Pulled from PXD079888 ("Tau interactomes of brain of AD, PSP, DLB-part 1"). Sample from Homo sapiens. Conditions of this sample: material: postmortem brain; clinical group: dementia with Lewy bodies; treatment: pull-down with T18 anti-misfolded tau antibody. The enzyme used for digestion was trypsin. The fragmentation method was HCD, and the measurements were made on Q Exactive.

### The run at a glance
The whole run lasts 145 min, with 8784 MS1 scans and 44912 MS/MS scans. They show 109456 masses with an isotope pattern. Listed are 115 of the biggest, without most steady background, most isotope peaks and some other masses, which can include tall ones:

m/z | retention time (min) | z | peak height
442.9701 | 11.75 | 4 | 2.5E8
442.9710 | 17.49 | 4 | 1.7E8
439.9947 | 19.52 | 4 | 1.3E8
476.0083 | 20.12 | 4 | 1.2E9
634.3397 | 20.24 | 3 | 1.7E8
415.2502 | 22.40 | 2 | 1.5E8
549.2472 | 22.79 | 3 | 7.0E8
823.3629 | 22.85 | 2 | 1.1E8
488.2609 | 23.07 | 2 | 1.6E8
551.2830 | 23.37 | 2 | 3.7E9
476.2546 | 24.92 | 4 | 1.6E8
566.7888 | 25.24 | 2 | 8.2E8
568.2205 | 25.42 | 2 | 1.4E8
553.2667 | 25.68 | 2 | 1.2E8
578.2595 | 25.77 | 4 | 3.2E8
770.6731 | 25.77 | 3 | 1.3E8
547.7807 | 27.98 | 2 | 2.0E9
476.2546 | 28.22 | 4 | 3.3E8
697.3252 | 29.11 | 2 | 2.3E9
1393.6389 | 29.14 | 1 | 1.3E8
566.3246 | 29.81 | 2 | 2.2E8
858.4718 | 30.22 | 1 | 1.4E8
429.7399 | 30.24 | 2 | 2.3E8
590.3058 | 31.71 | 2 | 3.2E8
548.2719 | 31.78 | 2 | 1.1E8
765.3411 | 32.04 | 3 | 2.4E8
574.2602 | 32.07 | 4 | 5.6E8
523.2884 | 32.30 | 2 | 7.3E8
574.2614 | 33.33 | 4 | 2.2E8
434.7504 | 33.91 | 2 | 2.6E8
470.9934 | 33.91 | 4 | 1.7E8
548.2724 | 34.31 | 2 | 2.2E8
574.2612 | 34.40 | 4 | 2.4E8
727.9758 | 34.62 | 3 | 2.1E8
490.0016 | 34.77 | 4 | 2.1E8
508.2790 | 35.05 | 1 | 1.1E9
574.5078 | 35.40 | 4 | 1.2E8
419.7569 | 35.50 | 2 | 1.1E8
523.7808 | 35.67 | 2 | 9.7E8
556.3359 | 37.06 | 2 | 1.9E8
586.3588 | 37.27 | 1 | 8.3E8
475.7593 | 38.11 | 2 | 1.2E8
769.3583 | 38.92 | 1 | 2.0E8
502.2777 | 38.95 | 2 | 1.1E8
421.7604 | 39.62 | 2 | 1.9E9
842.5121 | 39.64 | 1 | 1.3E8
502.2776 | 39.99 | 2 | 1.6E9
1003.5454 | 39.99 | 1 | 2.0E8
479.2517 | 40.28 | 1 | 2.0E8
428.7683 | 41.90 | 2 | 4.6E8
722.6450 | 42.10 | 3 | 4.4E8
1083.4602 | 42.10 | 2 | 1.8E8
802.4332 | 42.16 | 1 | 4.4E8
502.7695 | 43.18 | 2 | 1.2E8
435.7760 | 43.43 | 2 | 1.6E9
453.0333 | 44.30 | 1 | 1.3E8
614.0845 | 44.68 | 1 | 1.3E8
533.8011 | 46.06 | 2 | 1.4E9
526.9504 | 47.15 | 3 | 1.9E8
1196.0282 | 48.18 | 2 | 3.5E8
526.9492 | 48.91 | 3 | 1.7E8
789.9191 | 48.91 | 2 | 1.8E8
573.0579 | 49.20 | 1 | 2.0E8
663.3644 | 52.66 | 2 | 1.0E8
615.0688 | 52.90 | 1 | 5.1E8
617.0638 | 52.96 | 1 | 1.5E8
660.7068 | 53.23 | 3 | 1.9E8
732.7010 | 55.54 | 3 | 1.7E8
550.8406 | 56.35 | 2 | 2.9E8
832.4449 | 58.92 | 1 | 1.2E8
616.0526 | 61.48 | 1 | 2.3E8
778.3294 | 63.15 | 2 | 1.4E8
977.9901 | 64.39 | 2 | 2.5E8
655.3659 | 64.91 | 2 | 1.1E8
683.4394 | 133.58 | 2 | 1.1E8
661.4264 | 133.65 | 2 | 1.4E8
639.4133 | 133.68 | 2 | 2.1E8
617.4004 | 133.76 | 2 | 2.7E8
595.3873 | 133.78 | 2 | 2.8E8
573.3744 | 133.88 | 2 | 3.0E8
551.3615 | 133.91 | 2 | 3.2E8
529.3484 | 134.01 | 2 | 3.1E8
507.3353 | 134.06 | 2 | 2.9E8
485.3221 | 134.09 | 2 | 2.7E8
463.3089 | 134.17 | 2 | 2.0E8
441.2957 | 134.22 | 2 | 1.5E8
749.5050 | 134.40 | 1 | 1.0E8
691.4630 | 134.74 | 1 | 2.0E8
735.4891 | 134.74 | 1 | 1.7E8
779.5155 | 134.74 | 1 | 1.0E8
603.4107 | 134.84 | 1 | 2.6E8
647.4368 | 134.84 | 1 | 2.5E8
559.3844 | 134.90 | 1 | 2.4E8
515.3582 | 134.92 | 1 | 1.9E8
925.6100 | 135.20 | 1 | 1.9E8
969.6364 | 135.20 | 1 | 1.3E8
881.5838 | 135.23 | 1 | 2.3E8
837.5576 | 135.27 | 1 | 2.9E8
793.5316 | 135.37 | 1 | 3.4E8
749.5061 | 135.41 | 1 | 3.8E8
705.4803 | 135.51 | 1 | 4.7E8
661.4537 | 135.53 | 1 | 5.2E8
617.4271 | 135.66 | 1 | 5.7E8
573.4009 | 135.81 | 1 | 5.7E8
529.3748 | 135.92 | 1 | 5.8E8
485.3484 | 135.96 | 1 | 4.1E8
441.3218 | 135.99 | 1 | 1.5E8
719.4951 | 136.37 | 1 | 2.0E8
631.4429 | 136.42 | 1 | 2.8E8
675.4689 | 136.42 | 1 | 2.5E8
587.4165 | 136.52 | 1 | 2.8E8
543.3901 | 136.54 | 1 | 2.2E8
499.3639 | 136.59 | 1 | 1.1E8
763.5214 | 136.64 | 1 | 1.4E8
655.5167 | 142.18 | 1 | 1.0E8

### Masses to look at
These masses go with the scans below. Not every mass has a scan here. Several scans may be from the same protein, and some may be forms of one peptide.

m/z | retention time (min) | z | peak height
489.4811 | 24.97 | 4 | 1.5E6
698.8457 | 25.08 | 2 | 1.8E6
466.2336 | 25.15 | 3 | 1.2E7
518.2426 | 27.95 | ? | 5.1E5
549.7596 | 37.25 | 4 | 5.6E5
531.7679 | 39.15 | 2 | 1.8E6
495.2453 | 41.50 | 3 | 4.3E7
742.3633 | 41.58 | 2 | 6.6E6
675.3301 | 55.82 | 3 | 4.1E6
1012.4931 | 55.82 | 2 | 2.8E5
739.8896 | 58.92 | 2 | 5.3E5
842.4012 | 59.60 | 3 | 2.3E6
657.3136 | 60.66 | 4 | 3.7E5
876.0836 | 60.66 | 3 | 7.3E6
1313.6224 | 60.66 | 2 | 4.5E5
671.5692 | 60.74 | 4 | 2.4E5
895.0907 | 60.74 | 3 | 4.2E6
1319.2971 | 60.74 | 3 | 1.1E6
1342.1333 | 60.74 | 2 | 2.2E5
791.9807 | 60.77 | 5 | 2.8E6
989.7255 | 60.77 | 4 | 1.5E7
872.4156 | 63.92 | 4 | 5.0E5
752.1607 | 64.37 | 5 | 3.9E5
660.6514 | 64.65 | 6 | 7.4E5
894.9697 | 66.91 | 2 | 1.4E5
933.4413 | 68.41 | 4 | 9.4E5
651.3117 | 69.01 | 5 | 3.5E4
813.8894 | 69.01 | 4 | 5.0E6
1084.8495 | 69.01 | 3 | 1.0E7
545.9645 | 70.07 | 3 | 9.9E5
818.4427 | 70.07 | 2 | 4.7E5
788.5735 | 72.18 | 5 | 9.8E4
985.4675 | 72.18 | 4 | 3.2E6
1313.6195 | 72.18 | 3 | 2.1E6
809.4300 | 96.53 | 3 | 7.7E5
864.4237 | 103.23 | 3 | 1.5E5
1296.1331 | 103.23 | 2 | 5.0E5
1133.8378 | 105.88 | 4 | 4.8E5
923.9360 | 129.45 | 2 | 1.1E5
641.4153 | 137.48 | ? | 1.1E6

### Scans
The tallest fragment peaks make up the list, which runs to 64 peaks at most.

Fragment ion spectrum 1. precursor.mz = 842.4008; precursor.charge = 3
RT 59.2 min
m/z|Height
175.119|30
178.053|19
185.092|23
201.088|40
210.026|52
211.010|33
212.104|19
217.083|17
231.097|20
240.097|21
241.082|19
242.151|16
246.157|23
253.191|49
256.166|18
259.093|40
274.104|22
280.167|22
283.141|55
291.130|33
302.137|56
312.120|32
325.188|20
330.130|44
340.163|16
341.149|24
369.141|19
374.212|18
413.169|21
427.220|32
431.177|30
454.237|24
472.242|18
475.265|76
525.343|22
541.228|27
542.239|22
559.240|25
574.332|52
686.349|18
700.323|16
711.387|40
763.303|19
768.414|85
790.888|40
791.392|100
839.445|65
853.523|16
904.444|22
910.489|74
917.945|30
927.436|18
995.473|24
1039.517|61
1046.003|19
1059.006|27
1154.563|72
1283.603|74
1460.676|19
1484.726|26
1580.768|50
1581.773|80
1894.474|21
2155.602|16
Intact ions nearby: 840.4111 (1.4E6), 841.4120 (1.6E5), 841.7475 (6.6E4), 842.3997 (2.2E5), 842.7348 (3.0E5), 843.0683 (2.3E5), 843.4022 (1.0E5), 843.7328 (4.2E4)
Rank 1: TAEEAGIGDTPSLEDEAAGHVTQAR, 99%
Protein: a variant or close relative of Microtubule-associated protein tau (MAPT, P10636)
Ion assignments: 175.12 y1 | 246.16 y2 | 374.21 y3 | 475.27 y4 | 574.33 y5 | 711.39 y6 | 768.41 y7 | 839.45 y8 | 910.49 y9 | 1039.52 y10 | 1154.56 y11 | 1283.60 y12 | 1580.77 y15 | 790.89 y15 2+ | 927.44 y18 2+ | 302.14 b3 | 431.18 b4 | 559.24 b6 | 413.17 b4-H2O | 541.23 b6-H2O | 185.09 int. PS | 201.09 int. AE | 217.08 int. DT | 231.10 int. EE-CO | 241.08 int. EE-H2O | 242.15 int. AGI | 259.09 int. EE | 274.10 int. GDT | 312.12 int. AEE-H2O | 330.13 int. AEE | 427.22 int. PSLE | 1581.77 y15 13C

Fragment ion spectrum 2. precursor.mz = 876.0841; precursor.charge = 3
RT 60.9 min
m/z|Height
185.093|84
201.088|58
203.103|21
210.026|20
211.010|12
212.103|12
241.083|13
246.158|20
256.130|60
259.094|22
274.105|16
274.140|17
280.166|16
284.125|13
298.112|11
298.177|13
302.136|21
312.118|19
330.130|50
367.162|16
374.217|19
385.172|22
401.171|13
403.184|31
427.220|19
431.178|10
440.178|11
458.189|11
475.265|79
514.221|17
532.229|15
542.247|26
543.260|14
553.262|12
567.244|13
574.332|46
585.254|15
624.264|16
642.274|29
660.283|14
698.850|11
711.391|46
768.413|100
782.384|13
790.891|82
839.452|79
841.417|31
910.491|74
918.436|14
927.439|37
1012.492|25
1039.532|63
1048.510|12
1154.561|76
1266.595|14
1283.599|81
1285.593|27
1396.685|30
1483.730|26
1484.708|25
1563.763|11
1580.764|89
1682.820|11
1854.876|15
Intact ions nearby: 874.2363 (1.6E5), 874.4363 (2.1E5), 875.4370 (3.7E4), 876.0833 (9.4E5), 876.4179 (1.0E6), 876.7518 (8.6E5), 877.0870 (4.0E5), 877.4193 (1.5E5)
Compared with scan 1, the neutral mass is about 101.05 Da heavier. The peaks in common include scan 1's y8, y9, y10, y11, y12, y15, y15 2+ and y18 2+. Shifted by that mass: that scan's b3 to 403.18 (b4 here), b4 to 532.23 (b5 here), b6 to 660.28 (b7 here).
Rank 1: TTAEEAGIGDTPSLEDEAAGHVTQAR, 99%
Protein: a variant or close relative of Microtubule-associated protein tau (MAPT, P10636)
Ion assignments: 246.16 y2 | 374.22 y3 | 475.27 y4 | 574.33 y5 | 711.39 y6 | 768.41 y7 | 839.45 y8 | 910.49 y9 | 1039.53 y10 | 1154.56 y11 | 1283.60 y12 | 1396.69 y13 | 698.85 y13 2+ | 1483.73 y14 | 1580.76 y15 | 790.89 y15 2+ | 841.42 y16 2+ | 927.44 y18 2+ | 1012.49 y20 2+ | 203.10 b2 | 274.14 b3 | 403.18 b4 | 532.23 b5 | 660.28 b7 | 1563.76 y15-NH3 | 782.38 y15-NH3 2+ | 918.44 y18-H2O 2+ | 185.09 b2-H2O | 256.13 b3-H2O | 385.17 b4-H2O | 514.22 b5-H2O | 585.25 b6-H2O | 642.27 b7-H2O | 201.09 int. AE | 241.08 int. EE-H2O | 259.09 int. EE | 274.11 int. GDT | 280.17 int. PSL-H2O | 284.13 int. TAE-H2O | 298.18 int. PSL | 302.14 int. TAE | 312.12 int. AEE-H2O | 330.13 int. AEE | 401.17 int. AEEA | 427.22 int. PSLE | 431.18 int. TAEE | 542.25 int. PSLED

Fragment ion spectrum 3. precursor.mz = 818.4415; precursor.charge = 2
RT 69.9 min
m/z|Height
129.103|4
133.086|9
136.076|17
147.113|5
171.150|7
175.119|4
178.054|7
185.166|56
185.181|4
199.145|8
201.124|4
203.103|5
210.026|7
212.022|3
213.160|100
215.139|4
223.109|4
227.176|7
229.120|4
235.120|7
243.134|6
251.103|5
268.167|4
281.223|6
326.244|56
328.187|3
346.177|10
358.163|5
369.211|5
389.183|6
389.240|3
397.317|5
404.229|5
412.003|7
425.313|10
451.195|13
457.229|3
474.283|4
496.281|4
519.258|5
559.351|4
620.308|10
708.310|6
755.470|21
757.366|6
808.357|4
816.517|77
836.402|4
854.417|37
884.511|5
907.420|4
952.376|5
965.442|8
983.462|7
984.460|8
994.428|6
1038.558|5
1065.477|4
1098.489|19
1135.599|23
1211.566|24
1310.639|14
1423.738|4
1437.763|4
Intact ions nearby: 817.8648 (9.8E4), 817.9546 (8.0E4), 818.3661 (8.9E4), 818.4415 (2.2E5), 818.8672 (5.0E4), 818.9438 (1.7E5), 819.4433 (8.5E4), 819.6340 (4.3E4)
Rank 1: VLLVIDEPHTDWAK, 99%
Protein: Synapsin-1 (SYN1, P17600)
Ion assignments: 147.11 y1 | 404.23 y3 | 519.26 y4 | 620.31 y5 | 757.37 y6 | 854.42 y7 | 983.46 y8 | 1098.49 y9 | 1211.57 y10 | 1310.64 y11 | 1423.74 y12 | 213.16 b2 | 326.24 b3 | 425.31 b4 | 129.10 y1-H2O | 201.12 y2-NH3 | 836.40 y7-H2O | 965.44 y8-H2O | 185.17 a2 | 397.32 a4 | 227.18 int. LL | 229.12 int. ID | 235.12 int. PH | 328.19 int. VID | 358.16 int. IDE | 451.20 int. PHTD | 457.23 int. VIDE | 708.31 int. PHTDWA | 984.46 y8 13C

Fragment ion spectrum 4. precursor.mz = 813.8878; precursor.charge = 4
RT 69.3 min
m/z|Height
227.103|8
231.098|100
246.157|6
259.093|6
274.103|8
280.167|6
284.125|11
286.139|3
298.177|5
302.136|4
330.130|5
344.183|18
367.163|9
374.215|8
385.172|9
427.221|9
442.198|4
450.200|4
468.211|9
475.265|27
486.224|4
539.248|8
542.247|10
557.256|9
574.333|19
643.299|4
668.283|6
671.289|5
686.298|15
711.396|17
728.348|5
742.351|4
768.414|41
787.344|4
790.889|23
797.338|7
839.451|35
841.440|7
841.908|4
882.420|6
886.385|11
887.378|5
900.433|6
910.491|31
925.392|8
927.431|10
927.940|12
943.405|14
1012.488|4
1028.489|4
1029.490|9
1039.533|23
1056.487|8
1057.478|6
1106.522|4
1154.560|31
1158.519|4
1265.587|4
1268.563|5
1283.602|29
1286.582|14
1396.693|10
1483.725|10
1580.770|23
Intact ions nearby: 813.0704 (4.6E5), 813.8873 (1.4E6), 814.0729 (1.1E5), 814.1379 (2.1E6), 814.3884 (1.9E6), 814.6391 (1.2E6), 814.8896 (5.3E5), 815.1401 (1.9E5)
Against scan 2, this peptide measures about 626.29 Da heavier. Shared peaks include scan 2's y11, y12, y13, y14, y15, y15 2+, y18 2+ and y20 2+. Shifted by that mass: scan 2's b3 to 900.43 (b9 here), b5 to 1158.52 (b11 here), b7 to 1286.58 (b13 here).
Rank 1: TEIPEGTTAEEAGIGDTPSLEDEAAGHVTQAR, 99%
Protein: a variant or close relative of Microtubule-associated protein tau (MAPT, P10636)
Ion assignments: 246.16 y2 | 374.22 y3 | 475.27 y4 | 574.33 y5 | 711.40 y6 | 768.41 y7 | 839.45 y8 | 910.49 y9 | 1039.53 y10 | 1154.56 y11 | 1283.60 y12 | 1396.69 y13 | 1483.73 y14 | 1580.77 y15 | 790.89 y15 2+ | 927.43 y18 2+ | 1012.49 y20 2+ | 231.10 b2 | 344.18 b3 | 728.35 b7 | 900.43 b9 | 1158.52 b11 | 1286.58 b13 | 1265.59 y12-H2O | 882.42 b9-H2O | 1268.56 b13-H2O | 227.10 int. PE | 259.09 int. EE | 274.10 int. GDT | 280.17 int. PSL-H2O | 284.13 int. PEG | 286.14 int. IGD | 298.18 int. PSL | 302.14 int. TAE | 330.13 int. AEE | 385.17 int. PEGT | 427.22 int. PSLE | 486.22 int. PEGTT | 542.25 int. PSLED | 557.26 int. PEGTTA | 671.29 int. PSLEDE | 927.94 y18 2+ 13C

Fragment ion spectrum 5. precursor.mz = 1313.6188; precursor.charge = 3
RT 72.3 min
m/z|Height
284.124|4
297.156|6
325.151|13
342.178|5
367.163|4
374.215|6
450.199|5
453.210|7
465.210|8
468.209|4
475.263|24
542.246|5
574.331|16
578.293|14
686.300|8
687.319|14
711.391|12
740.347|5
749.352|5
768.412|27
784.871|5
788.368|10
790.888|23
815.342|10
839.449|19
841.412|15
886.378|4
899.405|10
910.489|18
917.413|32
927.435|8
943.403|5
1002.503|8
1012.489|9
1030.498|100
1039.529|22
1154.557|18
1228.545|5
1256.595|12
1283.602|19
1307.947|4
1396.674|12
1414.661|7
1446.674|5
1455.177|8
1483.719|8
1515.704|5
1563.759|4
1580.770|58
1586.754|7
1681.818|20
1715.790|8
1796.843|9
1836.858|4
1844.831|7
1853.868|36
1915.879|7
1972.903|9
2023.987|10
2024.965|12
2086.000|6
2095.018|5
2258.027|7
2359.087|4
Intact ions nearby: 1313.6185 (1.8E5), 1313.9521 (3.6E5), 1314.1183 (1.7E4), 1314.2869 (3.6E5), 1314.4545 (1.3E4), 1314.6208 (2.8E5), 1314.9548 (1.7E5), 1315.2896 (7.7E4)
Relative to scan 4, this peptide measures about 686.31 Da heavier. The peaks in common include scan 4's y11, y12, y13, y14, y15, y15 2+, y18 2+ and y20 2+. Moved by the same mass: that scan's b2 to 917.41 (b9 here), b3 to 1030.50 (b10 here), b7 to 1414.66 (b14 here), b9 to 1586.75 (b16 here), b11 to 1844.83 (b18 here).
Rank 1: [Gln->pyro-Glu]-QAAAQPHTEIPEGTTAEEAGIGDTPSLEDEAAGHVTQAR, 99%
Protein: a variant or close relative of Microtubule-associated protein tau (MAPT, P10636)
Ion assignments: 374.22 y3 | 475.26 y4 | 574.33 y5 | 711.39 y6 | 768.41 y7 | 839.45 y8 | 910.49 y9 | 1039.53 y10 | 1154.56 y11 | 1283.60 y12 | 1396.67 y13 | 1483.72 y14 | 1580.77 y15 | 790.89 y15 2+ | 1681.82 y16 | 841.41 y16 2+ | 1796.84 y17 | 1853.87 y18 | 927.44 y18 2+ | 2023.99 y20 | 1012.49 y20 2+ | 2095.02 y21 | 1455.18 y29 2+ | 325.15 b4 | 453.21 b5 | 687.32 b7 | 788.37 b8 | 917.41 b9 | 1030.50 b10 | 1256.60 b12 | 1414.66 b14 | 1515.70 b15 | 1586.75 b16 | 1715.79 b17 | 1844.83 b18 | 1915.88 b19 | 1972.90 b20 | 2258.03 b23 | 2359.09 b24 | 1446.67 y29-NH3 2+ | 899.41 b9-H2O | 749.35 b15-H2O 2+ | 784.87 b16-H2O 2+ | 297.16 a4 | 1002.50 a10 | 1307.95 p-NH3 3+ | 284.12 int. PEG | 342.18 int. AAAQ | 465.21 int. PHTE | 542.25 int. PSLED | 578.29 int. PHTEI

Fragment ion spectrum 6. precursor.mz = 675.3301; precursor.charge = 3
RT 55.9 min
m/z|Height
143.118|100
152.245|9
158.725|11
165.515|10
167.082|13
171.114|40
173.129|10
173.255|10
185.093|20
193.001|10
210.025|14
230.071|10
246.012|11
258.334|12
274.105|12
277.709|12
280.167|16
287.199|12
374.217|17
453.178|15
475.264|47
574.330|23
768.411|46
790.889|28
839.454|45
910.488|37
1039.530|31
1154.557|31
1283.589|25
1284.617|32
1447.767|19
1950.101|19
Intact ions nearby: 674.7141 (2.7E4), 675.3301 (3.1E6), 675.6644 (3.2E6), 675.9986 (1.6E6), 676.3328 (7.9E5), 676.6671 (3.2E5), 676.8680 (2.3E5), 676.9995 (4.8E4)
Relative to scan 1, the neutral mass is about 501.21 Da lighter. The peaks in common include that scan's y4, y5, y7, y8, y9, y10, y11 and y15 2+.
Rank 1: GIGDTPSLEDEAAGHVTQAR, 99%
Protein: a variant or close relative of Microtubule-associated protein tau (MAPT, P10636)
Ion assignments: 374.22 y3 | 475.26 y4 | 574.33 y5 | 768.41 y7 | 839.45 y8 | 910.49 y9 | 1039.53 y10 | 1154.56 y11 | 790.89 y15 2+ | 171.11 b2 | 143.12 a2 | 167.08 int. PS-H2O | 185.09 int. PS | 274.11 int. GDT

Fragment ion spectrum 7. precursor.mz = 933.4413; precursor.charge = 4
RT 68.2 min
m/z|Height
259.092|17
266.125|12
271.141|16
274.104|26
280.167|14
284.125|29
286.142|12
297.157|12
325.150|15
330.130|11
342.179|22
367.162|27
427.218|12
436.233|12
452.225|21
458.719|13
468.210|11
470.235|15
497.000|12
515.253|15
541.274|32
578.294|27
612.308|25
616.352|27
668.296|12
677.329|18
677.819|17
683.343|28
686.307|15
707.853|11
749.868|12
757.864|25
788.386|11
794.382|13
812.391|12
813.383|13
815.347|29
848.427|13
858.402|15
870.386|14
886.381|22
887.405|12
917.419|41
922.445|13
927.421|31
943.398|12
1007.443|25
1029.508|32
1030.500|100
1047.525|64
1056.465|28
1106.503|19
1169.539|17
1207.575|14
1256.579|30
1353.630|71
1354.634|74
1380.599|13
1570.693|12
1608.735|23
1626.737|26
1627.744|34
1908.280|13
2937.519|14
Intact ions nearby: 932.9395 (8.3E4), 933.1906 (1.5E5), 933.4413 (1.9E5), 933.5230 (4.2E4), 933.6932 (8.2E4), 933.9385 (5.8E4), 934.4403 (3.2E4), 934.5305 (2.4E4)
Rank 1: not identified

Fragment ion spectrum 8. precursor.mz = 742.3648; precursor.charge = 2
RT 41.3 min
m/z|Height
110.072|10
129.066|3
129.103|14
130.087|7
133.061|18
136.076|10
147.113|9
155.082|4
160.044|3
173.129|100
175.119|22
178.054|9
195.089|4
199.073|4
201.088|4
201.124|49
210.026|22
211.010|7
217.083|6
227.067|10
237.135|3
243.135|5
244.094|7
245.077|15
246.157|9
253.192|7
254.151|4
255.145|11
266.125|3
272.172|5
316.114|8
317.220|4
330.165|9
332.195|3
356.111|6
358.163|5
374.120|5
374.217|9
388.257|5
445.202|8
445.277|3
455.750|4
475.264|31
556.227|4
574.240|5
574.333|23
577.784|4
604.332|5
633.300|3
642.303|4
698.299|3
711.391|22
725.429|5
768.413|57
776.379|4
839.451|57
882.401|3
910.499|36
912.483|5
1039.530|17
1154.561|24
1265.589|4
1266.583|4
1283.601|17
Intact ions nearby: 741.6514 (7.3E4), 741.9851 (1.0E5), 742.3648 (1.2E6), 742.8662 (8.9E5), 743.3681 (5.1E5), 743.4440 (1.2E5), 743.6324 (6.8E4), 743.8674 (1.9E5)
Relative to scan 6, the neutral mass is about 540.25 Da lighter. Shared peaks include that scan's y3, y4, y5, y7, y8, y10 and y11.
Rank 1: SLEDEAAGHVTQAR, 99%
Protein: a variant or close relative of Microtubule-associated protein tau (MAPT, P10636)
Ion assignments: 175.12 y1 | 246.16 y2 | 374.22 y3 | 475.26 y4 | 574.33 y5 | 711.39 y6 | 768.41 y7 | 839.45 y8 | 455.75 y9 2+ | 1039.53 y10 | 1154.56 y11 | 577.78 y11 2+ | 1283.60 y12 | 642.30 y12 2+ | 201.12 b2 | 330.17 b3 | 574.24 b5 | 1265.59 y12-H2O | 1266.58 y12-NH3 | 633.30 y12-H2O 2+ | 556.23 b5-H2O | 698.30 b7-H2O | 173.13 a2 | 129.07 int. AG | 195.09 int. GH | 201.09 int. EA | 217.08 int. ED-CO | 227.07 int. ED-H2O | 237.14 int. HV | 243.14 int. LE | 245.08 int. ED | 266.13 int. AGH | 316.11 int. DEA | 356.11 int. EDE-H2O | 358.16 int. LED | 374.12 int. EDE | 110.07 H immonium

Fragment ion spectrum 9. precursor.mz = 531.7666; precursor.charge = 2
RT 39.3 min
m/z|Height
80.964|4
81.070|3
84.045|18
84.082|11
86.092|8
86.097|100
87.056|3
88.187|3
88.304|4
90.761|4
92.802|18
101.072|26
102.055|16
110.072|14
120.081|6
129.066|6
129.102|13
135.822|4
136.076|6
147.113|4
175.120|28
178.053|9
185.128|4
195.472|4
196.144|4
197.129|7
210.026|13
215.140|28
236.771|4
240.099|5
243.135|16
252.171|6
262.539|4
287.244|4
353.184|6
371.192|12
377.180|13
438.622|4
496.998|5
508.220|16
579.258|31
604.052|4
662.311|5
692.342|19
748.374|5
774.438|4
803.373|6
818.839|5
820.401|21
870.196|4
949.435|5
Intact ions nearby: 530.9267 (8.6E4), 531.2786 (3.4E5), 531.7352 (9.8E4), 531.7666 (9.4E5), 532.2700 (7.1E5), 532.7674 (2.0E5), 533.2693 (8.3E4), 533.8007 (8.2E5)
Rank 1: LEQIAMSDR, 99%
Protein: Synapsin-1 (SYN1, P17600) (or a close relative)
Ion assignments: 175.12 y1 | 377.18 y3 | 508.22 y4 | 579.26 y5 | 692.34 y6 | 820.40 y7 | 949.44 y8 | 243.14 b2 | 371.19 b3 | 803.37 y7-NH3 | 353.18 b3-H2O | 215.14 a2 | 185.13 int. IA | 84.05 E-H2O immonium | 86.10 L/I immonium | 101.07 Q immonium | 102.06 E immonium

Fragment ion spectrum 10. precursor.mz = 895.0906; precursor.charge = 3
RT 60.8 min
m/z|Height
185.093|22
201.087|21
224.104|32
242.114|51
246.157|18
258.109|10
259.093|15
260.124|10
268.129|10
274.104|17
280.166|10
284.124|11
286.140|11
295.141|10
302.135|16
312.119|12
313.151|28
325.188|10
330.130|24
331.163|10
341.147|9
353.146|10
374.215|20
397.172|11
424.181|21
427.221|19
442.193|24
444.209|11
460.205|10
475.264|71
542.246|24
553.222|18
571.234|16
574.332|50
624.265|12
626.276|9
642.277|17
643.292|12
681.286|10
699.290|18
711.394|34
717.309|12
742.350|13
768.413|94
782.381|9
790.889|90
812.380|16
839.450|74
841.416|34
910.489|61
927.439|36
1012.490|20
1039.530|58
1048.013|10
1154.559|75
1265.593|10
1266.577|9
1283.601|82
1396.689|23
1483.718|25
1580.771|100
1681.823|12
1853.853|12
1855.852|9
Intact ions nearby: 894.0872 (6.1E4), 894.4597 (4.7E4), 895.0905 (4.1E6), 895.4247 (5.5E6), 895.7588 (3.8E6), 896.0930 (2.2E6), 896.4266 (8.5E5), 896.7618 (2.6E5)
Against scan 2, this peptide measures about 57.02 Da heavier. Shared peaks include that scan's y12, y13, y14, y15, y15 2+, y16 2+, y18 2+ and y20 2+. Shifted by that mass: scan 2's b2 to 260.12 (b3 here), b3 to 331.16 (b4 here), b4 to 460.21 (b5 here), b7 to 717.31 (b8 here).
Rank 1: GTTAEEAGIGDTPSLEDEAAGHVTQAR, 99%
Protein: a variant or close relative of Microtubule-associated protein tau (MAPT, P10636)
Ion assignments: 246.16 y2 | 374.22 y3 | 475.26 y4 | 574.33 y5 | 711.39 y6 | 768.41 y7 | 839.45 y8 | 910.49 y9 | 1039.53 y10 | 1154.56 y11 | 1283.60 y12 | 1396.69 y13 | 1483.72 y14 | 1580.77 y15 | 790.89 y15 2+ | 1681.82 y16 | 841.42 y16 2+ | 1853.85 y18 | 927.44 y18 2+ | 1012.49 y20 2+ | 1048.01 y21 2+ | 260.12 b3 | 331.16 b4 | 460.21 b5 | 717.31 b8 | 1265.59 y12-H2O | 1266.58 y12-NH3 | 782.38 y15-NH3 2+ | 242.11 b3-H2O | 313.15 b4-H2O | 442.19 b5-H2O | 571.23 b6-H2O | 642.28 b7-H2O | 699.29 b8-H2O | 812.38 b9-H2O | 185.09 int. PS | 201.09 int. AE | 258.11 int. EAG | 259.09 int. EE | 274.10 int. GDT | 284.12 int. TAE-H2O | 286.14 int. IGD | 302.14 int. TAE | 312.12 int. AEE-H2O | 330.13 int. AEE | 427.22 int. PSLE | 542.25 int. PSLED

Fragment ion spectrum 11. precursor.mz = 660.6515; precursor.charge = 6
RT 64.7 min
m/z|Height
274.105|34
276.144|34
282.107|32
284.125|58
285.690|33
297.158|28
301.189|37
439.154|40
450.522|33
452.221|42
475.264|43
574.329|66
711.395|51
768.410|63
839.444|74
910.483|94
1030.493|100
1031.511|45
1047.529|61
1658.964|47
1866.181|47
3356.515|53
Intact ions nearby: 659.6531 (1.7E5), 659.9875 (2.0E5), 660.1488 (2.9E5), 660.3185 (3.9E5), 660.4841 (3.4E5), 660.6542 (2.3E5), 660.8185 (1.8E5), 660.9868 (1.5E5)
Rank 1: QAAAQPHTEIPEGTTAEEAGIGDTPSLEDEAAGHVTQAR at M+3, 60% / something else, 40%
Protein: a variant or close relative of Microtubule-associated protein tau (MAPT, P10636), if the peptide is right
Ion assignments: 475.26 y4 | 574.33 y5 | 711.40 y6 | 768.41 y7 | 839.44 y8 | 910.48 y9 | 1047.53 b10 | 452.22 b5-H2O | 1030.49 b10-NH3 | 274.11 int. GDT | 284.13 int. PEG | 297.16 int. AQP

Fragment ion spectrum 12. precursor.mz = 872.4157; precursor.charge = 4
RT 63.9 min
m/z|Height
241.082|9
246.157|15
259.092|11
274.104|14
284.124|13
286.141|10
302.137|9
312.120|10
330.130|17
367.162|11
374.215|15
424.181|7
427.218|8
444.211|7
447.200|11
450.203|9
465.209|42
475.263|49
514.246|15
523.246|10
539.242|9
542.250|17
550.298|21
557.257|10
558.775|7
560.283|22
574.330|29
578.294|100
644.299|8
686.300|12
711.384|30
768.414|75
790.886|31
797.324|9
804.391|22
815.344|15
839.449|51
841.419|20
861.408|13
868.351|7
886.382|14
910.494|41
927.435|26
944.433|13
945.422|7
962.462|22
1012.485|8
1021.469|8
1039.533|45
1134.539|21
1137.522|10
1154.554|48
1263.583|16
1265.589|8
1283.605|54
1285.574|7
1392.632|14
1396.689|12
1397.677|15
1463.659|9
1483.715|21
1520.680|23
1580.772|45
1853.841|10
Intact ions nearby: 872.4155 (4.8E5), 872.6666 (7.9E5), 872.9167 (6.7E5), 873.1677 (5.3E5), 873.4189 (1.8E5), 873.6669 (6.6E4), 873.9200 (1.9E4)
Relative to scan 4, this peptide measures about 234.11 Da heavier. The peaks in common include that scan's y11, y12, y13, y14, y15, y15 2+, y18 2+ and y20 2+. Moved by the same mass: scan 4's b2 to 465.21 (b4 here), b3 to 578.29 (b5 here), b7 to 962.46 (b9 here), b9 to 1134.54 (b11 here), b11 to 1392.63 (b13 here).
Rank 1: PHTEIPEGTTAEEAGIGDTPSLEDEAAGHVTQAR, 95%
Protein: a variant or close relative of Microtubule-associated protein tau (MAPT, P10636)
Ion assignments: 246.16 y2 | 374.22 y3 | 475.26 y4 | 574.33 y5 | 711.38 y6 | 768.41 y7 | 839.45 y8 | 910.49 y9 | 1039.53 y10 | 1154.55 y11 | 1283.61 y12 | 1396.69 y13 | 1483.72 y14 | 1580.77 y15 | 790.89 y15 2+ | 841.42 y16 2+ | 1853.84 y18 | 927.44 y18 2+ | 1012.49 y20 2+ | 465.21 b4 | 578.29 b5 | 804.39 b7 | 861.41 b8 | 962.46 b9 | 1134.54 b11 | 1263.58 b12 | 1392.63 b13 | 1463.66 b14 | 1520.68 b15 | 1137.52 y11-NH3 | 1265.59 y12-H2O | 447.20 b4-H2O | 560.28 b5-H2O | 944.43 b9-H2O | 523.25 b10-H2O 2+ | 558.78 b11-H2O 2+ | 550.30 a5 | 241.08 int. EE-H2O | 259.09 int. EE | 274.10 int. GDT | 284.12 int. PEG | 286.14 int. IGD | 302.14 int. TAE | 312.12 int. AEE-H2O | 330.13 int. AEE | 427.22 int. PSLE | 542.25 int. PSLED | 557.26 int. PEGTTA

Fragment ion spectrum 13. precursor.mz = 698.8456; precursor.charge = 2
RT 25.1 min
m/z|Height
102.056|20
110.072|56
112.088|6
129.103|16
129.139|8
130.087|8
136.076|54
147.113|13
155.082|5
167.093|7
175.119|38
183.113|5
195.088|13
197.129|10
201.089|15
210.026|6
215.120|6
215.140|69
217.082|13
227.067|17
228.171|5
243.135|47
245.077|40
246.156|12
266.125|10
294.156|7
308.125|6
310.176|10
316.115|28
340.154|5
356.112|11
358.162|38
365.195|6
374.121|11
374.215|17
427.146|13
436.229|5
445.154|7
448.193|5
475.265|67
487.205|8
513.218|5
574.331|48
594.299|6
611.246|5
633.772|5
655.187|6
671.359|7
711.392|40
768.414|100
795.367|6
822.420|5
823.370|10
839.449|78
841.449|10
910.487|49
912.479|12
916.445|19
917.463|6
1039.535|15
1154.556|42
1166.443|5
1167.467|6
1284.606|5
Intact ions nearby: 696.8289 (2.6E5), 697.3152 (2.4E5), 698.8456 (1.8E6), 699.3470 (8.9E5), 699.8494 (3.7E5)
Relative to scan 8, the neutral mass is about 87.04 Da lighter. The peaks in common include scan 8's y3, y4, y5, y6, y7, y8, y10 and y11. Shifted by that mass: scan 8's b5 to 487.21 (b4 here).
Rank 1: LEDEAAGHVTQAR, 99%
Protein: a variant or close relative of Microtubule-associated protein tau (MAPT, P10636)
Ion assignments: 175.12 y1 | 246.16 y2 | 374.22 y3 | 475.27 y4 | 574.33 y5 | 711.39 y6 | 768.41 y7 | 839.45 y8 | 910.49 y9 | 1039.54 y10 | 1154.56 y11 | 243.14 b2 | 358.16 b3 | 487.21 b4 | 822.42 y8-NH3 | 340.15 b3-H2O | 215.14 a2 | 167.09 int. GH-CO | 195.09 int. GH | 201.09 int. EA | 217.08 int. ED-CO | 227.07 int. ED-H2O | 245.08 int. ED | 266.13 int. AGH | 294.16 int. GHV | 316.12 int. DEA | 356.11 int. EDE-H2O | 365.20 int. AGHV | 374.12 int. EDE | 102.06 E immonium | 110.07 H immonium | 112.09 R-NH3 immonium

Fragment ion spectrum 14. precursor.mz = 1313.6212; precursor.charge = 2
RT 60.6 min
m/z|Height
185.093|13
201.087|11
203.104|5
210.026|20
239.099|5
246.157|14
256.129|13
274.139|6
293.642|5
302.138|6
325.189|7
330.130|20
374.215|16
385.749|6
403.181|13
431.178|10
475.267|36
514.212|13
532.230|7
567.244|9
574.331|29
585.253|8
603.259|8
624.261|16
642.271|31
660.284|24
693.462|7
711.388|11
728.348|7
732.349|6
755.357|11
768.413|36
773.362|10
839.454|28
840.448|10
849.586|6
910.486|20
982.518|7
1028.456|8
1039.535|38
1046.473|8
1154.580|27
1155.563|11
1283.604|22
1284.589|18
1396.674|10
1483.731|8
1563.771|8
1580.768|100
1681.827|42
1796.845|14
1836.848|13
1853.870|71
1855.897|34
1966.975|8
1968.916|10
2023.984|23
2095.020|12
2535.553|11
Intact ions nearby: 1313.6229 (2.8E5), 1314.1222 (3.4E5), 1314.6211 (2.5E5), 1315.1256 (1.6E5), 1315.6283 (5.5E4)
The same neutral mass as scan 2, in a different charge state and at about the same time. The peaks in common include scan 2's y7, y8, y9, y10, y12, y13, y14 and y15.
Rank 1: TTAEEAGIGDTPSLEDEAAGHVTQAR, 99%
Protein: a variant or close relative of Microtubule-associated protein tau (MAPT, P10636)
Ion assignments: 246.16 y2 | 374.22 y3 | 475.27 y4 | 574.33 y5 | 711.39 y6 | 768.41 y7 | 839.45 y8 | 910.49 y9 | 1039.54 y10 | 1283.60 y12 | 1396.67 y13 | 1483.73 y14 | 1580.77 y15 | 1681.83 y16 | 1796.85 y17 | 1853.87 y18 | 1966.98 y19 | 2023.98 y20 | 2095.02 y21 | 203.10 b2 | 274.14 b3 | 403.18 b4 | 532.23 b5 | 603.26 b6 | 660.28 b7 | 773.36 b8 | 1046.47 b11 | 1563.77 y15-NH3 | 1836.85 y18-NH3 | 185.09 b2-H2O | 256.13 b3-H2O | 514.21 b5-H2O | 585.25 b6-H2O | 642.27 b7-H2O | 755.36 b8-H2O | 1028.46 b11-H2O | 201.09 int. AE | 302.14 int. TAE | 330.13 int. AEE | 431.18 int. TAEE

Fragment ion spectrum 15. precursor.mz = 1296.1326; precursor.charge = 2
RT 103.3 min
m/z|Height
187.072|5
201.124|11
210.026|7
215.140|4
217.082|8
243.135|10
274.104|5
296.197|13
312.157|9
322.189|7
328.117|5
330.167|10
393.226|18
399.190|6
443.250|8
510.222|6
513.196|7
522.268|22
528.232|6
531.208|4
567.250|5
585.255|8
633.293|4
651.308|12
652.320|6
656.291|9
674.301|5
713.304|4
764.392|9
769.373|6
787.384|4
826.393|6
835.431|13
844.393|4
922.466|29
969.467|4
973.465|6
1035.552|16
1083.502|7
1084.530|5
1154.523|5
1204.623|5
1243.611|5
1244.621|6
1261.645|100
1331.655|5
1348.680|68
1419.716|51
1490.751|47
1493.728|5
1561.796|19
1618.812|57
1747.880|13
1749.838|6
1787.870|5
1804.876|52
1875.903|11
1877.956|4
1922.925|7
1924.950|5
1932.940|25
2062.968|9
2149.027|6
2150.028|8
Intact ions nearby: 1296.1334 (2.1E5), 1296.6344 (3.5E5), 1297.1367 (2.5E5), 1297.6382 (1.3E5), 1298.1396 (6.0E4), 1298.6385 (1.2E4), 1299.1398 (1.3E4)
Rank 1: LSLESEGAGEGAAASPELSALEEAFR, 99%
Protein: Tubulin polymerization-promoting protein (TPPP, O94811)
Ion assignments: 322.19 y2 | 393.23 y3 | 522.27 y4 | 651.31 y5 | 764.39 y6 | 835.43 y7 | 922.47 y8 | 1035.55 y9 | 1261.65 y11 | 1348.68 y12 | 1419.72 y13 | 1490.75 y14 | 1561.80 y15 | 1618.81 y16 | 1804.88 y18 | 1875.90 y19 | 1932.94 y20 | 2149.03 y22 | 201.12 b2 | 443.25 b4 | 787.38 b8 | 633.29 y5-H2O | 1244.62 y11-NH3 | 1331.66 y12-NH3 | 1787.87 y18-NH3 | 296.20 b3-H2O | 769.37 b8-H2O | 826.39 b9-H2O | 1083.50 b12-H2O | 1154.52 b13-H2O | 1922.93 b21-H2O | 187.07 int. EG | 215.14 int. LE-CO | 217.08 int. ES | 243.14 int. LE | 274.10 int. SEG | 312.16 int. SLE-H2O | 330.17 int. SLE | 2150.03 y22 13C

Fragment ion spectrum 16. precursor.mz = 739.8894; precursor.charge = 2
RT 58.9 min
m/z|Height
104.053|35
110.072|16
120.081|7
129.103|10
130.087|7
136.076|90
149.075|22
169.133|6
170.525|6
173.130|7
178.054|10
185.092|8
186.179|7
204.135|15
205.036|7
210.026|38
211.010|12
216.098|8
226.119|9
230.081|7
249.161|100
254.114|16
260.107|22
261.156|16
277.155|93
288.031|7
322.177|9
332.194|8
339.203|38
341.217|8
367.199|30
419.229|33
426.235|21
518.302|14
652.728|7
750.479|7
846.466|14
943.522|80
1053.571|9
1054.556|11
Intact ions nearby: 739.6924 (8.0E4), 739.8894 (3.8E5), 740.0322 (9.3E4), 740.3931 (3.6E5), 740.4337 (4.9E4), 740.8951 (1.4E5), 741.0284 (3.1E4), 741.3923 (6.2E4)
Rank 1: YLMQPSLQVSQGK, 99%
Protein: Glutathione S-transferase LANCL1 (LANCL1, O43813)
Ion assignments: 204.14 y2 | 332.19 y3 | 419.23 y4 | 846.47 y8 | 943.52 y9 | 277.16 b2 | 129.10 y1-H2O | 130.09 y1-NH3 | 1053.57 y10-H2O | 1054.56 y10-NH3 | 249.16 a2 | 185.09 int. PS | 216.10 int. SQ | 226.12 int. QP | 260.11 int. MQ | 341.22 int. LQV | 426.24 int. QPSL | 104.05 M immonium | 136.08 Y immonium

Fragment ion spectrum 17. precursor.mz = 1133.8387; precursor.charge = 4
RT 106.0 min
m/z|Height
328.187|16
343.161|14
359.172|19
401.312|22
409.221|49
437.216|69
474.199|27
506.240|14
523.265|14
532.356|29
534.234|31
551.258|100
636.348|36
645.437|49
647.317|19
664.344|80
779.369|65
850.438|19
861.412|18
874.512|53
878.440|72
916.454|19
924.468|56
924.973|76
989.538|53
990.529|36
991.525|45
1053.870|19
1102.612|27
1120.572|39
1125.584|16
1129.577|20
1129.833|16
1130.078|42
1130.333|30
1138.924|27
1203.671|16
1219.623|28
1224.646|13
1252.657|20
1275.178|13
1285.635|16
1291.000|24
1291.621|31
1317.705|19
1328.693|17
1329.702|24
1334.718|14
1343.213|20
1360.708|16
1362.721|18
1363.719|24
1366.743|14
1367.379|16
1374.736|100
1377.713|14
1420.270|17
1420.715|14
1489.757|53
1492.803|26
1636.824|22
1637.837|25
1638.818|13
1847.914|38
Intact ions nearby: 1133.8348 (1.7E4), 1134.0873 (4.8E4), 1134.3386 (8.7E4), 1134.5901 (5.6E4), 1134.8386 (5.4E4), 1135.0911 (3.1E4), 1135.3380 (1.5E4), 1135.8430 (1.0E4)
Rank 1: LGEHNIDVLEGNEQFINAAKIITHPNFNGNTLDNDIM[Carbamidomethyl]LIK, 10% / LGEHNIDVLEGNEQFINAAKIITH[Carbamidomethyl]PNFNGNTLDNDIMLIK, 10% / LGEHNIDVLEGNEQFINAAKIITHPNFNGNTLDND[Carbamidomethyl]IMLIK, 5% / LGEHNIDVLEGNEQFINAAKIITHPNFNGNTLD[Carbamidomethyl]NDIMLIK, 5% / something else, 70%
Protein: Trypsin (P00761, Sus scrofa), a common contaminant, if the peptide is right
Ion assignments (top candidate): 1362.72 y24 2+ | 1492.80 y26 2+ | 437.22 b4 | 551.26 b5 | 664.34 b6 | 779.37 b7 | 878.44 b8 | 991.53 b9 | 1120.57 b10 | 1291.62 b12 | 1377.71 b25 2+ | 1328.69 y11-H2O | 534.23 b5-NH3 | 647.32 b6-NH3 | 861.41 b8-NH3 | 409.22 a4 | 523.27 a5 | 636.35 a6 | 1129.58 p-NH3 4+ | 328.19 int. IDV | 343.16 int. NID | 359.17 int. PNF | 1129.83 p-NH3 4+ 13C | 1130.08 p-NH3 4+ 13C2 | 1130.33 p-NH3 4+ 13C3 | 1329.70 y11-H2O 13C

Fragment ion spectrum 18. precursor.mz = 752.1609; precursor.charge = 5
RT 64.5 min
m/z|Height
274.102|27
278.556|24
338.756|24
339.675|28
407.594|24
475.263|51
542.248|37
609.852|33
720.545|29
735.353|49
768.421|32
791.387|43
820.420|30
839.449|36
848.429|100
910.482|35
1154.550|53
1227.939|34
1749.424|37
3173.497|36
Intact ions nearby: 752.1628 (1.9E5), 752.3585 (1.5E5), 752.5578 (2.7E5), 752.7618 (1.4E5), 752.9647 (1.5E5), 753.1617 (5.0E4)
Relative to scan 12, the neutral mass is about 270.13 Da heavier. Recurring here: that scan's y4, y7, y8, y9 and y11. Shifted by that mass: that scan's b4 to 735.35 (b7 here), b5 to 848.43 (b8 here).
Rank 1: AAQPHTEIPEGTTAEEAGIGDTPSLEDEAAGHVTQAR, 60% / something else, 40%
Protein: a variant or close relative of Microtubule-associated protein tau (MAPT, P10636), if the peptide is right
Ion assignments: 475.26 y4 | 768.42 y7 | 839.45 y8 | 910.48 y9 | 1154.55 y11 | 735.35 b7 | 848.43 b8 | 274.10 int. GDT | 542.25 int. PSLED

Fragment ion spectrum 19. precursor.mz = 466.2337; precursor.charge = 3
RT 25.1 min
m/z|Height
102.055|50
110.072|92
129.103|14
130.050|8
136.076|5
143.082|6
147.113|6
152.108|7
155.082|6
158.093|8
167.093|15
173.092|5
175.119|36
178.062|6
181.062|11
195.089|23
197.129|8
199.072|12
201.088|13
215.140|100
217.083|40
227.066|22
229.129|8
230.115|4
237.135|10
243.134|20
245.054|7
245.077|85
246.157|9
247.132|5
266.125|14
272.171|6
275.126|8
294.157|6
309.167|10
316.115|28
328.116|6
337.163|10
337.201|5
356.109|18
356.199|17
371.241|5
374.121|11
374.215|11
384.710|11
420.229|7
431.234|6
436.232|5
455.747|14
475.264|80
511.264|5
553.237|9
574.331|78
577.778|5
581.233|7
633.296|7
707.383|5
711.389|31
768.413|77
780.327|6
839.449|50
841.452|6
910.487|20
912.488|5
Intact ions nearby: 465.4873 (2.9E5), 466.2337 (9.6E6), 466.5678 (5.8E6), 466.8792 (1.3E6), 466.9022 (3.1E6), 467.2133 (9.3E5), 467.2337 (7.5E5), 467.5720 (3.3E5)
The same neutral mass as scan 13, at another charge and at about the same time. Shared peaks include scan 13's y2, y3, y4, y5, y6, y7, y8 and y9.
Rank 1: LEDEAAGHVTQAR, 99%
Protein: a variant or close relative of Microtubule-associated protein tau (MAPT, P10636)
Ion assignments: 175.12 y1 | 246.16 y2 | 374.22 y3 | 475.26 y4 | 574.33 y5 | 711.39 y6 | 356.20 y6 2+ | 768.41 y7 | 384.71 y7 2+ | 839.45 y8 | 420.23 y8 2+ | 910.49 y9 | 455.75 y9 2+ | 577.78 y11 2+ | 243.13 b2 | 158.09 y1-NH3 | 229.13 y2-NH3 | 511.26 y10-H2O 2+ | 633.30 y12-H2O 2+ | 215.14 a2 | 143.08 int. AA | 167.09 int. GH-CO | 173.09 int. EA-CO | 195.09 int. GH | 201.09 int. EA | 217.08 int. ED-CO | 227.07 int. ED-H2O | 230.12 int. TQ | 237.14 int. HV | 245.08 int. ED | 266.13 int. AGH | 294.16 int. GHV | 316.12 int. DEA | 337.16 int. AAGH | 356.11 int. EDE-H2O | 374.12 int. EDE | 102.06 E immonium | 110.07 H immonium

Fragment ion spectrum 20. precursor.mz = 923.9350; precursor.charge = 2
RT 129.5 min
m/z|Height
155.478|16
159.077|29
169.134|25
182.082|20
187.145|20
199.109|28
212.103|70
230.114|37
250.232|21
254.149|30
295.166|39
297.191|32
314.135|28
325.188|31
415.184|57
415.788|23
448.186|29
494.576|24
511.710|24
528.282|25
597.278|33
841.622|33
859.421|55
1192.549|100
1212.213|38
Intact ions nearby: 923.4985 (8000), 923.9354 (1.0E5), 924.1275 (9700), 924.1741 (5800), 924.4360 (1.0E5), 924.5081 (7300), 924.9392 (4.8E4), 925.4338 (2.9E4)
Rank 1: TPDTPFSLFEGMAGTIY, 90%
Protein: Glutathione S-transferase LANCL1 (LANCL1, O43813)
Ion assignments: 182.08 y1 | 295.17 y2 | 199.11 b2 | 314.14 b3 | 415.18 b4 | 859.42 b8 | 1192.55 b11 | 212.10 int. AGT-H2O | 230.11 int. AGT

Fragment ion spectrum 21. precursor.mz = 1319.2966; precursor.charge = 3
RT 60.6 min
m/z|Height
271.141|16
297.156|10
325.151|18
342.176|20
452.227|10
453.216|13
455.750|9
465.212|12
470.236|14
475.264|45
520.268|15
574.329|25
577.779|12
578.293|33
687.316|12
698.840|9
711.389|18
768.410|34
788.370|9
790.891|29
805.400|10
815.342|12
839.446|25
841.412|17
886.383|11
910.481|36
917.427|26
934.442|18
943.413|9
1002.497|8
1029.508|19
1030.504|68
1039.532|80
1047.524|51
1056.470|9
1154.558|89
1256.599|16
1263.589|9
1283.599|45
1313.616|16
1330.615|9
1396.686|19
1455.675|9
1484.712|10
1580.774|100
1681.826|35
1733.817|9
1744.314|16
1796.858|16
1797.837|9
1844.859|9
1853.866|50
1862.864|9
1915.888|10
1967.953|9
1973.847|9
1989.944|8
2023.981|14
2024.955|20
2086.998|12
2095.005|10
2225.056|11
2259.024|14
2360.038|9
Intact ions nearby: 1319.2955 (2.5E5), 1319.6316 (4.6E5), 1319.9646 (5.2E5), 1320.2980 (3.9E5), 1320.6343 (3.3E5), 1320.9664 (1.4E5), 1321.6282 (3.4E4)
Relative to scan 5, the neutral mass is about 17.03 Da heavier. Recurring here: that scan's y15, y15 2+, y16, y16 2+, y17, y18, y20 and y21. Moved by the same mass: scan 5's b4 to 342.18, b5 to 470.24, b8 to 805.40, b9 to 934.44, b10 to 1047.52.
Rank 1: QAAAQPHTEIPEGTTAEEAGIGDTPSLEDEAAGHVTQAR, 99%
Protein: a variant or close relative of Microtubule-associated protein tau (MAPT, P10636)
Ion assignments: 475.26 y4 | 574.33 y5 | 711.39 y6 | 768.41 y7 | 839.45 y8 | 910.48 y9 | 455.75 y9 2+ | 1039.53 y10 | 520.27 y10 2+ | 1154.56 y11 | 577.78 y11 2+ | 1283.60 y12 | 1396.69 y13 | 698.84 y13 2+ | 1580.77 y15 | 790.89 y15 2+ | 1681.83 y16 | 841.41 y16 2+ | 1796.86 y17 | 1853.87 y18 | 2023.98 y20 | 2095.01 y21 | 1313.62 y26 2+ | 271.14 b3 | 342.18 b4 | 470.24 b5 | 805.40 b8 | 934.44 b9 | 1047.52 b10 | 1330.62 b13 | 1989.94 b20 | 325.15 b4-NH3 | 452.23 b5-H2O | 453.22 b5-NH3 | 687.32 b7-NH3 | 788.37 b8-NH3 | 917.43 b9-NH3 | 1029.51 b10-H2O | 1030.50 b10-NH3 | 1256.60 b12-NH3 | 1844.86 b18-NH3 | 1915.89 b19-NH3 | 297.16 int. AQP | 465.21 int. PHTE | 578.29 int. PHTEI

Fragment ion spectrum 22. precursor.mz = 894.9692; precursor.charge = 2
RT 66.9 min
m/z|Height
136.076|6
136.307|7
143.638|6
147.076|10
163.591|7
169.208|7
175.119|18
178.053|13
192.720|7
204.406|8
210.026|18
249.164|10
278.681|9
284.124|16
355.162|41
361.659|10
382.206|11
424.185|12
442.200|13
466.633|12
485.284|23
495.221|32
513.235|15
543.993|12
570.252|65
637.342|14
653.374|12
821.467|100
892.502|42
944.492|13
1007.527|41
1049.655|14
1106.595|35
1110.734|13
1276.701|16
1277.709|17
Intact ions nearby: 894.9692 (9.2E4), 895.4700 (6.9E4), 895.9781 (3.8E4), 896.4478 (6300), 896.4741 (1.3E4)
Rank 1: [Gln->pyro-Glu]-QTAASAGLVDAPAPAPAAAR, 99%
Protein: Synapsin-2 (SYN2, Q92777)
Ion assignments: 175.12 y1 | 485.28 y5 | 653.37 y7 | 821.47 y9 | 892.50 y10 | 1007.53 y11 | 1106.60 y12 | 1276.70 y14 | 284.12 b3 | 355.16 b4 | 442.20 b5 | 513.24 b6 | 570.25 b7 | 424.19 b5-H2O | 495.22 b6-H2O | 1277.71 y14 13C

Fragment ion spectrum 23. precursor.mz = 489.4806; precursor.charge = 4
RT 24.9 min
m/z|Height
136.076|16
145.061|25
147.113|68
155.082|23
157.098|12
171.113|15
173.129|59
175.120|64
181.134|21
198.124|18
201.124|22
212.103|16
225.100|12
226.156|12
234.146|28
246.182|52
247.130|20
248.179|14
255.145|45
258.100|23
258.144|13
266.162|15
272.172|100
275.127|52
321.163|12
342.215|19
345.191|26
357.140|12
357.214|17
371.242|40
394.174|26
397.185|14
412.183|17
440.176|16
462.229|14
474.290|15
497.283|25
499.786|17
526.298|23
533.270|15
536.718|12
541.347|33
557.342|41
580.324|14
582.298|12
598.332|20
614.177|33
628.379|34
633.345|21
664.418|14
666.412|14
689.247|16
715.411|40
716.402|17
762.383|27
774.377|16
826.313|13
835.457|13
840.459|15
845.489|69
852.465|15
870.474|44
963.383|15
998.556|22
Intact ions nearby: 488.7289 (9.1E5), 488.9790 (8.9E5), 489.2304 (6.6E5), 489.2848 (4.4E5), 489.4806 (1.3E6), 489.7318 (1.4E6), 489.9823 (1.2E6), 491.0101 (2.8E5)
Rank 1: not identified

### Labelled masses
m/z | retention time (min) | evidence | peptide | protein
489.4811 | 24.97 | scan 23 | not assigned | -
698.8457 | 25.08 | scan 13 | LEDEAAGHVTQAR | a variant or close relative of MAPT
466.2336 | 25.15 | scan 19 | LEDEAAGHVTQAR | a variant or close relative of MAPT
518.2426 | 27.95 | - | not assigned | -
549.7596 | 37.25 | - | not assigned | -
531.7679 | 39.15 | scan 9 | LEQIAMSDR | SYN1 (or a close relative)
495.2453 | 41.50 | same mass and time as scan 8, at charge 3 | SLEDEAAGHVTQAR | a variant or close relative of MAPT
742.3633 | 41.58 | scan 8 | SLEDEAAGHVTQAR | a variant or close relative of MAPT
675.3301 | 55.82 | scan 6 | GIGDTPSLEDEAAGHVTQAR | a variant or close relative of MAPT
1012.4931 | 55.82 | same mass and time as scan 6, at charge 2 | GIGDTPSLEDEAAGHVTQAR | a variant or close relative of MAPT
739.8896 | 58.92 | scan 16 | YLMQPSLQVSQGK | LANCL1
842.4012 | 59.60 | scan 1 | TAEEAGIGDTPSLEDEAAGHVTQAR | a variant or close relative of MAPT
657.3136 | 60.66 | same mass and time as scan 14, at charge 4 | TTAEEAGIGDTPSLEDEAAGHVTQAR | a variant or close relative of MAPT
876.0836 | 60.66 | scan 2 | TTAEEAGIGDTPSLEDEAAGHVTQAR | a variant or close relative of MAPT
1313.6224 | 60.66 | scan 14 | TTAEEAGIGDTPSLEDEAAGHVTQAR | a variant or close relative of MAPT
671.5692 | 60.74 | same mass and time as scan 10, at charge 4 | GTTAEEAGIGDTPSLEDEAAGHVTQAR | a variant or close relative of MAPT
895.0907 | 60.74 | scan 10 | GTTAEEAGIGDTPSLEDEAAGHVTQAR | a variant or close relative of MAPT
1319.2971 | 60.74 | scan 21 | QAAAQPHTEIPEGTTAEEAGIGDTPSLEDEAAGHVTQAR | a variant or close relative of MAPT
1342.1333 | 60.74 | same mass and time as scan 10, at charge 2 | GTTAEEAGIGDTPSLEDEAAGHVTQAR | a variant or close relative of MAPT
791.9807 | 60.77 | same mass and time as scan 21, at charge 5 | QAAAQPHTEIPEGTTAEEAGIGDTPSLEDEAAGHVTQAR | a variant or close relative of MAPT
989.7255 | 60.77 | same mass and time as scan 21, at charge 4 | QAAAQPHTEIPEGTTAEEAGIGDTPSLEDEAAGHVTQAR | a variant or close relative of MAPT
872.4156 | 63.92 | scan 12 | PHTEIPEGTTAEEAGIGDTPSLEDEAAGHVTQAR | a variant or close relative of MAPT
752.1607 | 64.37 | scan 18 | AAQPHTEIPEGTTAEEAGIGDTPSLEDEAAGHVTQAR (uncertain) | a variant or close relative of MAPT, if the peptide is right
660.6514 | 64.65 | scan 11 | QAAAQPHTEIPEGTTAEEAGIGDTPSLEDEAAGHVTQAR at M+3 (uncertain) | a variant or close relative of MAPT, if the peptide is right
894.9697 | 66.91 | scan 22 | [Gln->pyro-Glu]-QTAASAGLVDAPAPAPAAAR | SYN2
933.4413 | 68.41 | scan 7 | not assigned | -
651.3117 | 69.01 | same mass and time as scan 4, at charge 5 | TEIPEGTTAEEAGIGDTPSLEDEAAGHVTQAR | a variant or close relative of MAPT
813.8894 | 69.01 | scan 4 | TEIPEGTTAEEAGIGDTPSLEDEAAGHVTQAR | a variant or close relative of MAPT
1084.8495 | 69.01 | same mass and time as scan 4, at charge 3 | TEIPEGTTAEEAGIGDTPSLEDEAAGHVTQAR | a variant or close relative of MAPT
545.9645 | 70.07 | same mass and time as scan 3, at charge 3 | VLLVIDEPHTDWAK | SYN1
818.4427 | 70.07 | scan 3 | VLLVIDEPHTDWAK | SYN1
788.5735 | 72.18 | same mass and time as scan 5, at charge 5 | [Gln->pyro-Glu]-QAAAQPHTEIPEGTTAEEAGIGDTPSLEDEAAGHVTQAR | a variant or close relative of MAPT
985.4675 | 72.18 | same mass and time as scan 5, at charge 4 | [Gln->pyro-Glu]-QAAAQPHTEIPEGTTAEEAGIGDTPSLEDEAAGHVTQAR | a variant or close relative of MAPT
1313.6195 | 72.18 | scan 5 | [Gln->pyro-Glu]-QAAAQPHTEIPEGTTAEEAGIGDTPSLEDEAAGHVTQAR | a variant or close relative of MAPT
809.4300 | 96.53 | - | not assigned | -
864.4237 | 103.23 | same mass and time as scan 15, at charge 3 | LSLESEGAGEGAAASPELSALEEAFR | TPPP
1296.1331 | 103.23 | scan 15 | LSLESEGAGEGAAASPELSALEEAFR | TPPP
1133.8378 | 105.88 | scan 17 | LGEHNIDVLEGNEQFINAAKIITHPNFNGNTLDNDIM[Carbamidomethyl]LIK (only a guess) | Trypsin (P00761) of Sus scrofa, a contaminant, if the peptide is right
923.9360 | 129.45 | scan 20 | TPDTPFSLFEGMAGTIY | LANCL1
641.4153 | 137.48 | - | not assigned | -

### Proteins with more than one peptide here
- Scans 1, 2, 4, 5, 6, 8, 10, 12, 13, 14, 19 and 21: 9 peptides of Microtubule-associated protein tau (MAPT, P10636) or of its close relatives. Scans 11 and 18 may belong here too.
- Scans 3 and 9: 2 peptides of Synapsin-1 (SYN1, P17600). These scans cover residues 115-128 and 344-352 of its 705 residues. 1 of the peptides could also come from a close relative.
- Scans 16 and 20: 2 peptides of Glutathione S-transferase LANCL1 (LANCL1, O43813). These scans cover residues 227-239 and 365-381 of its 399 residues.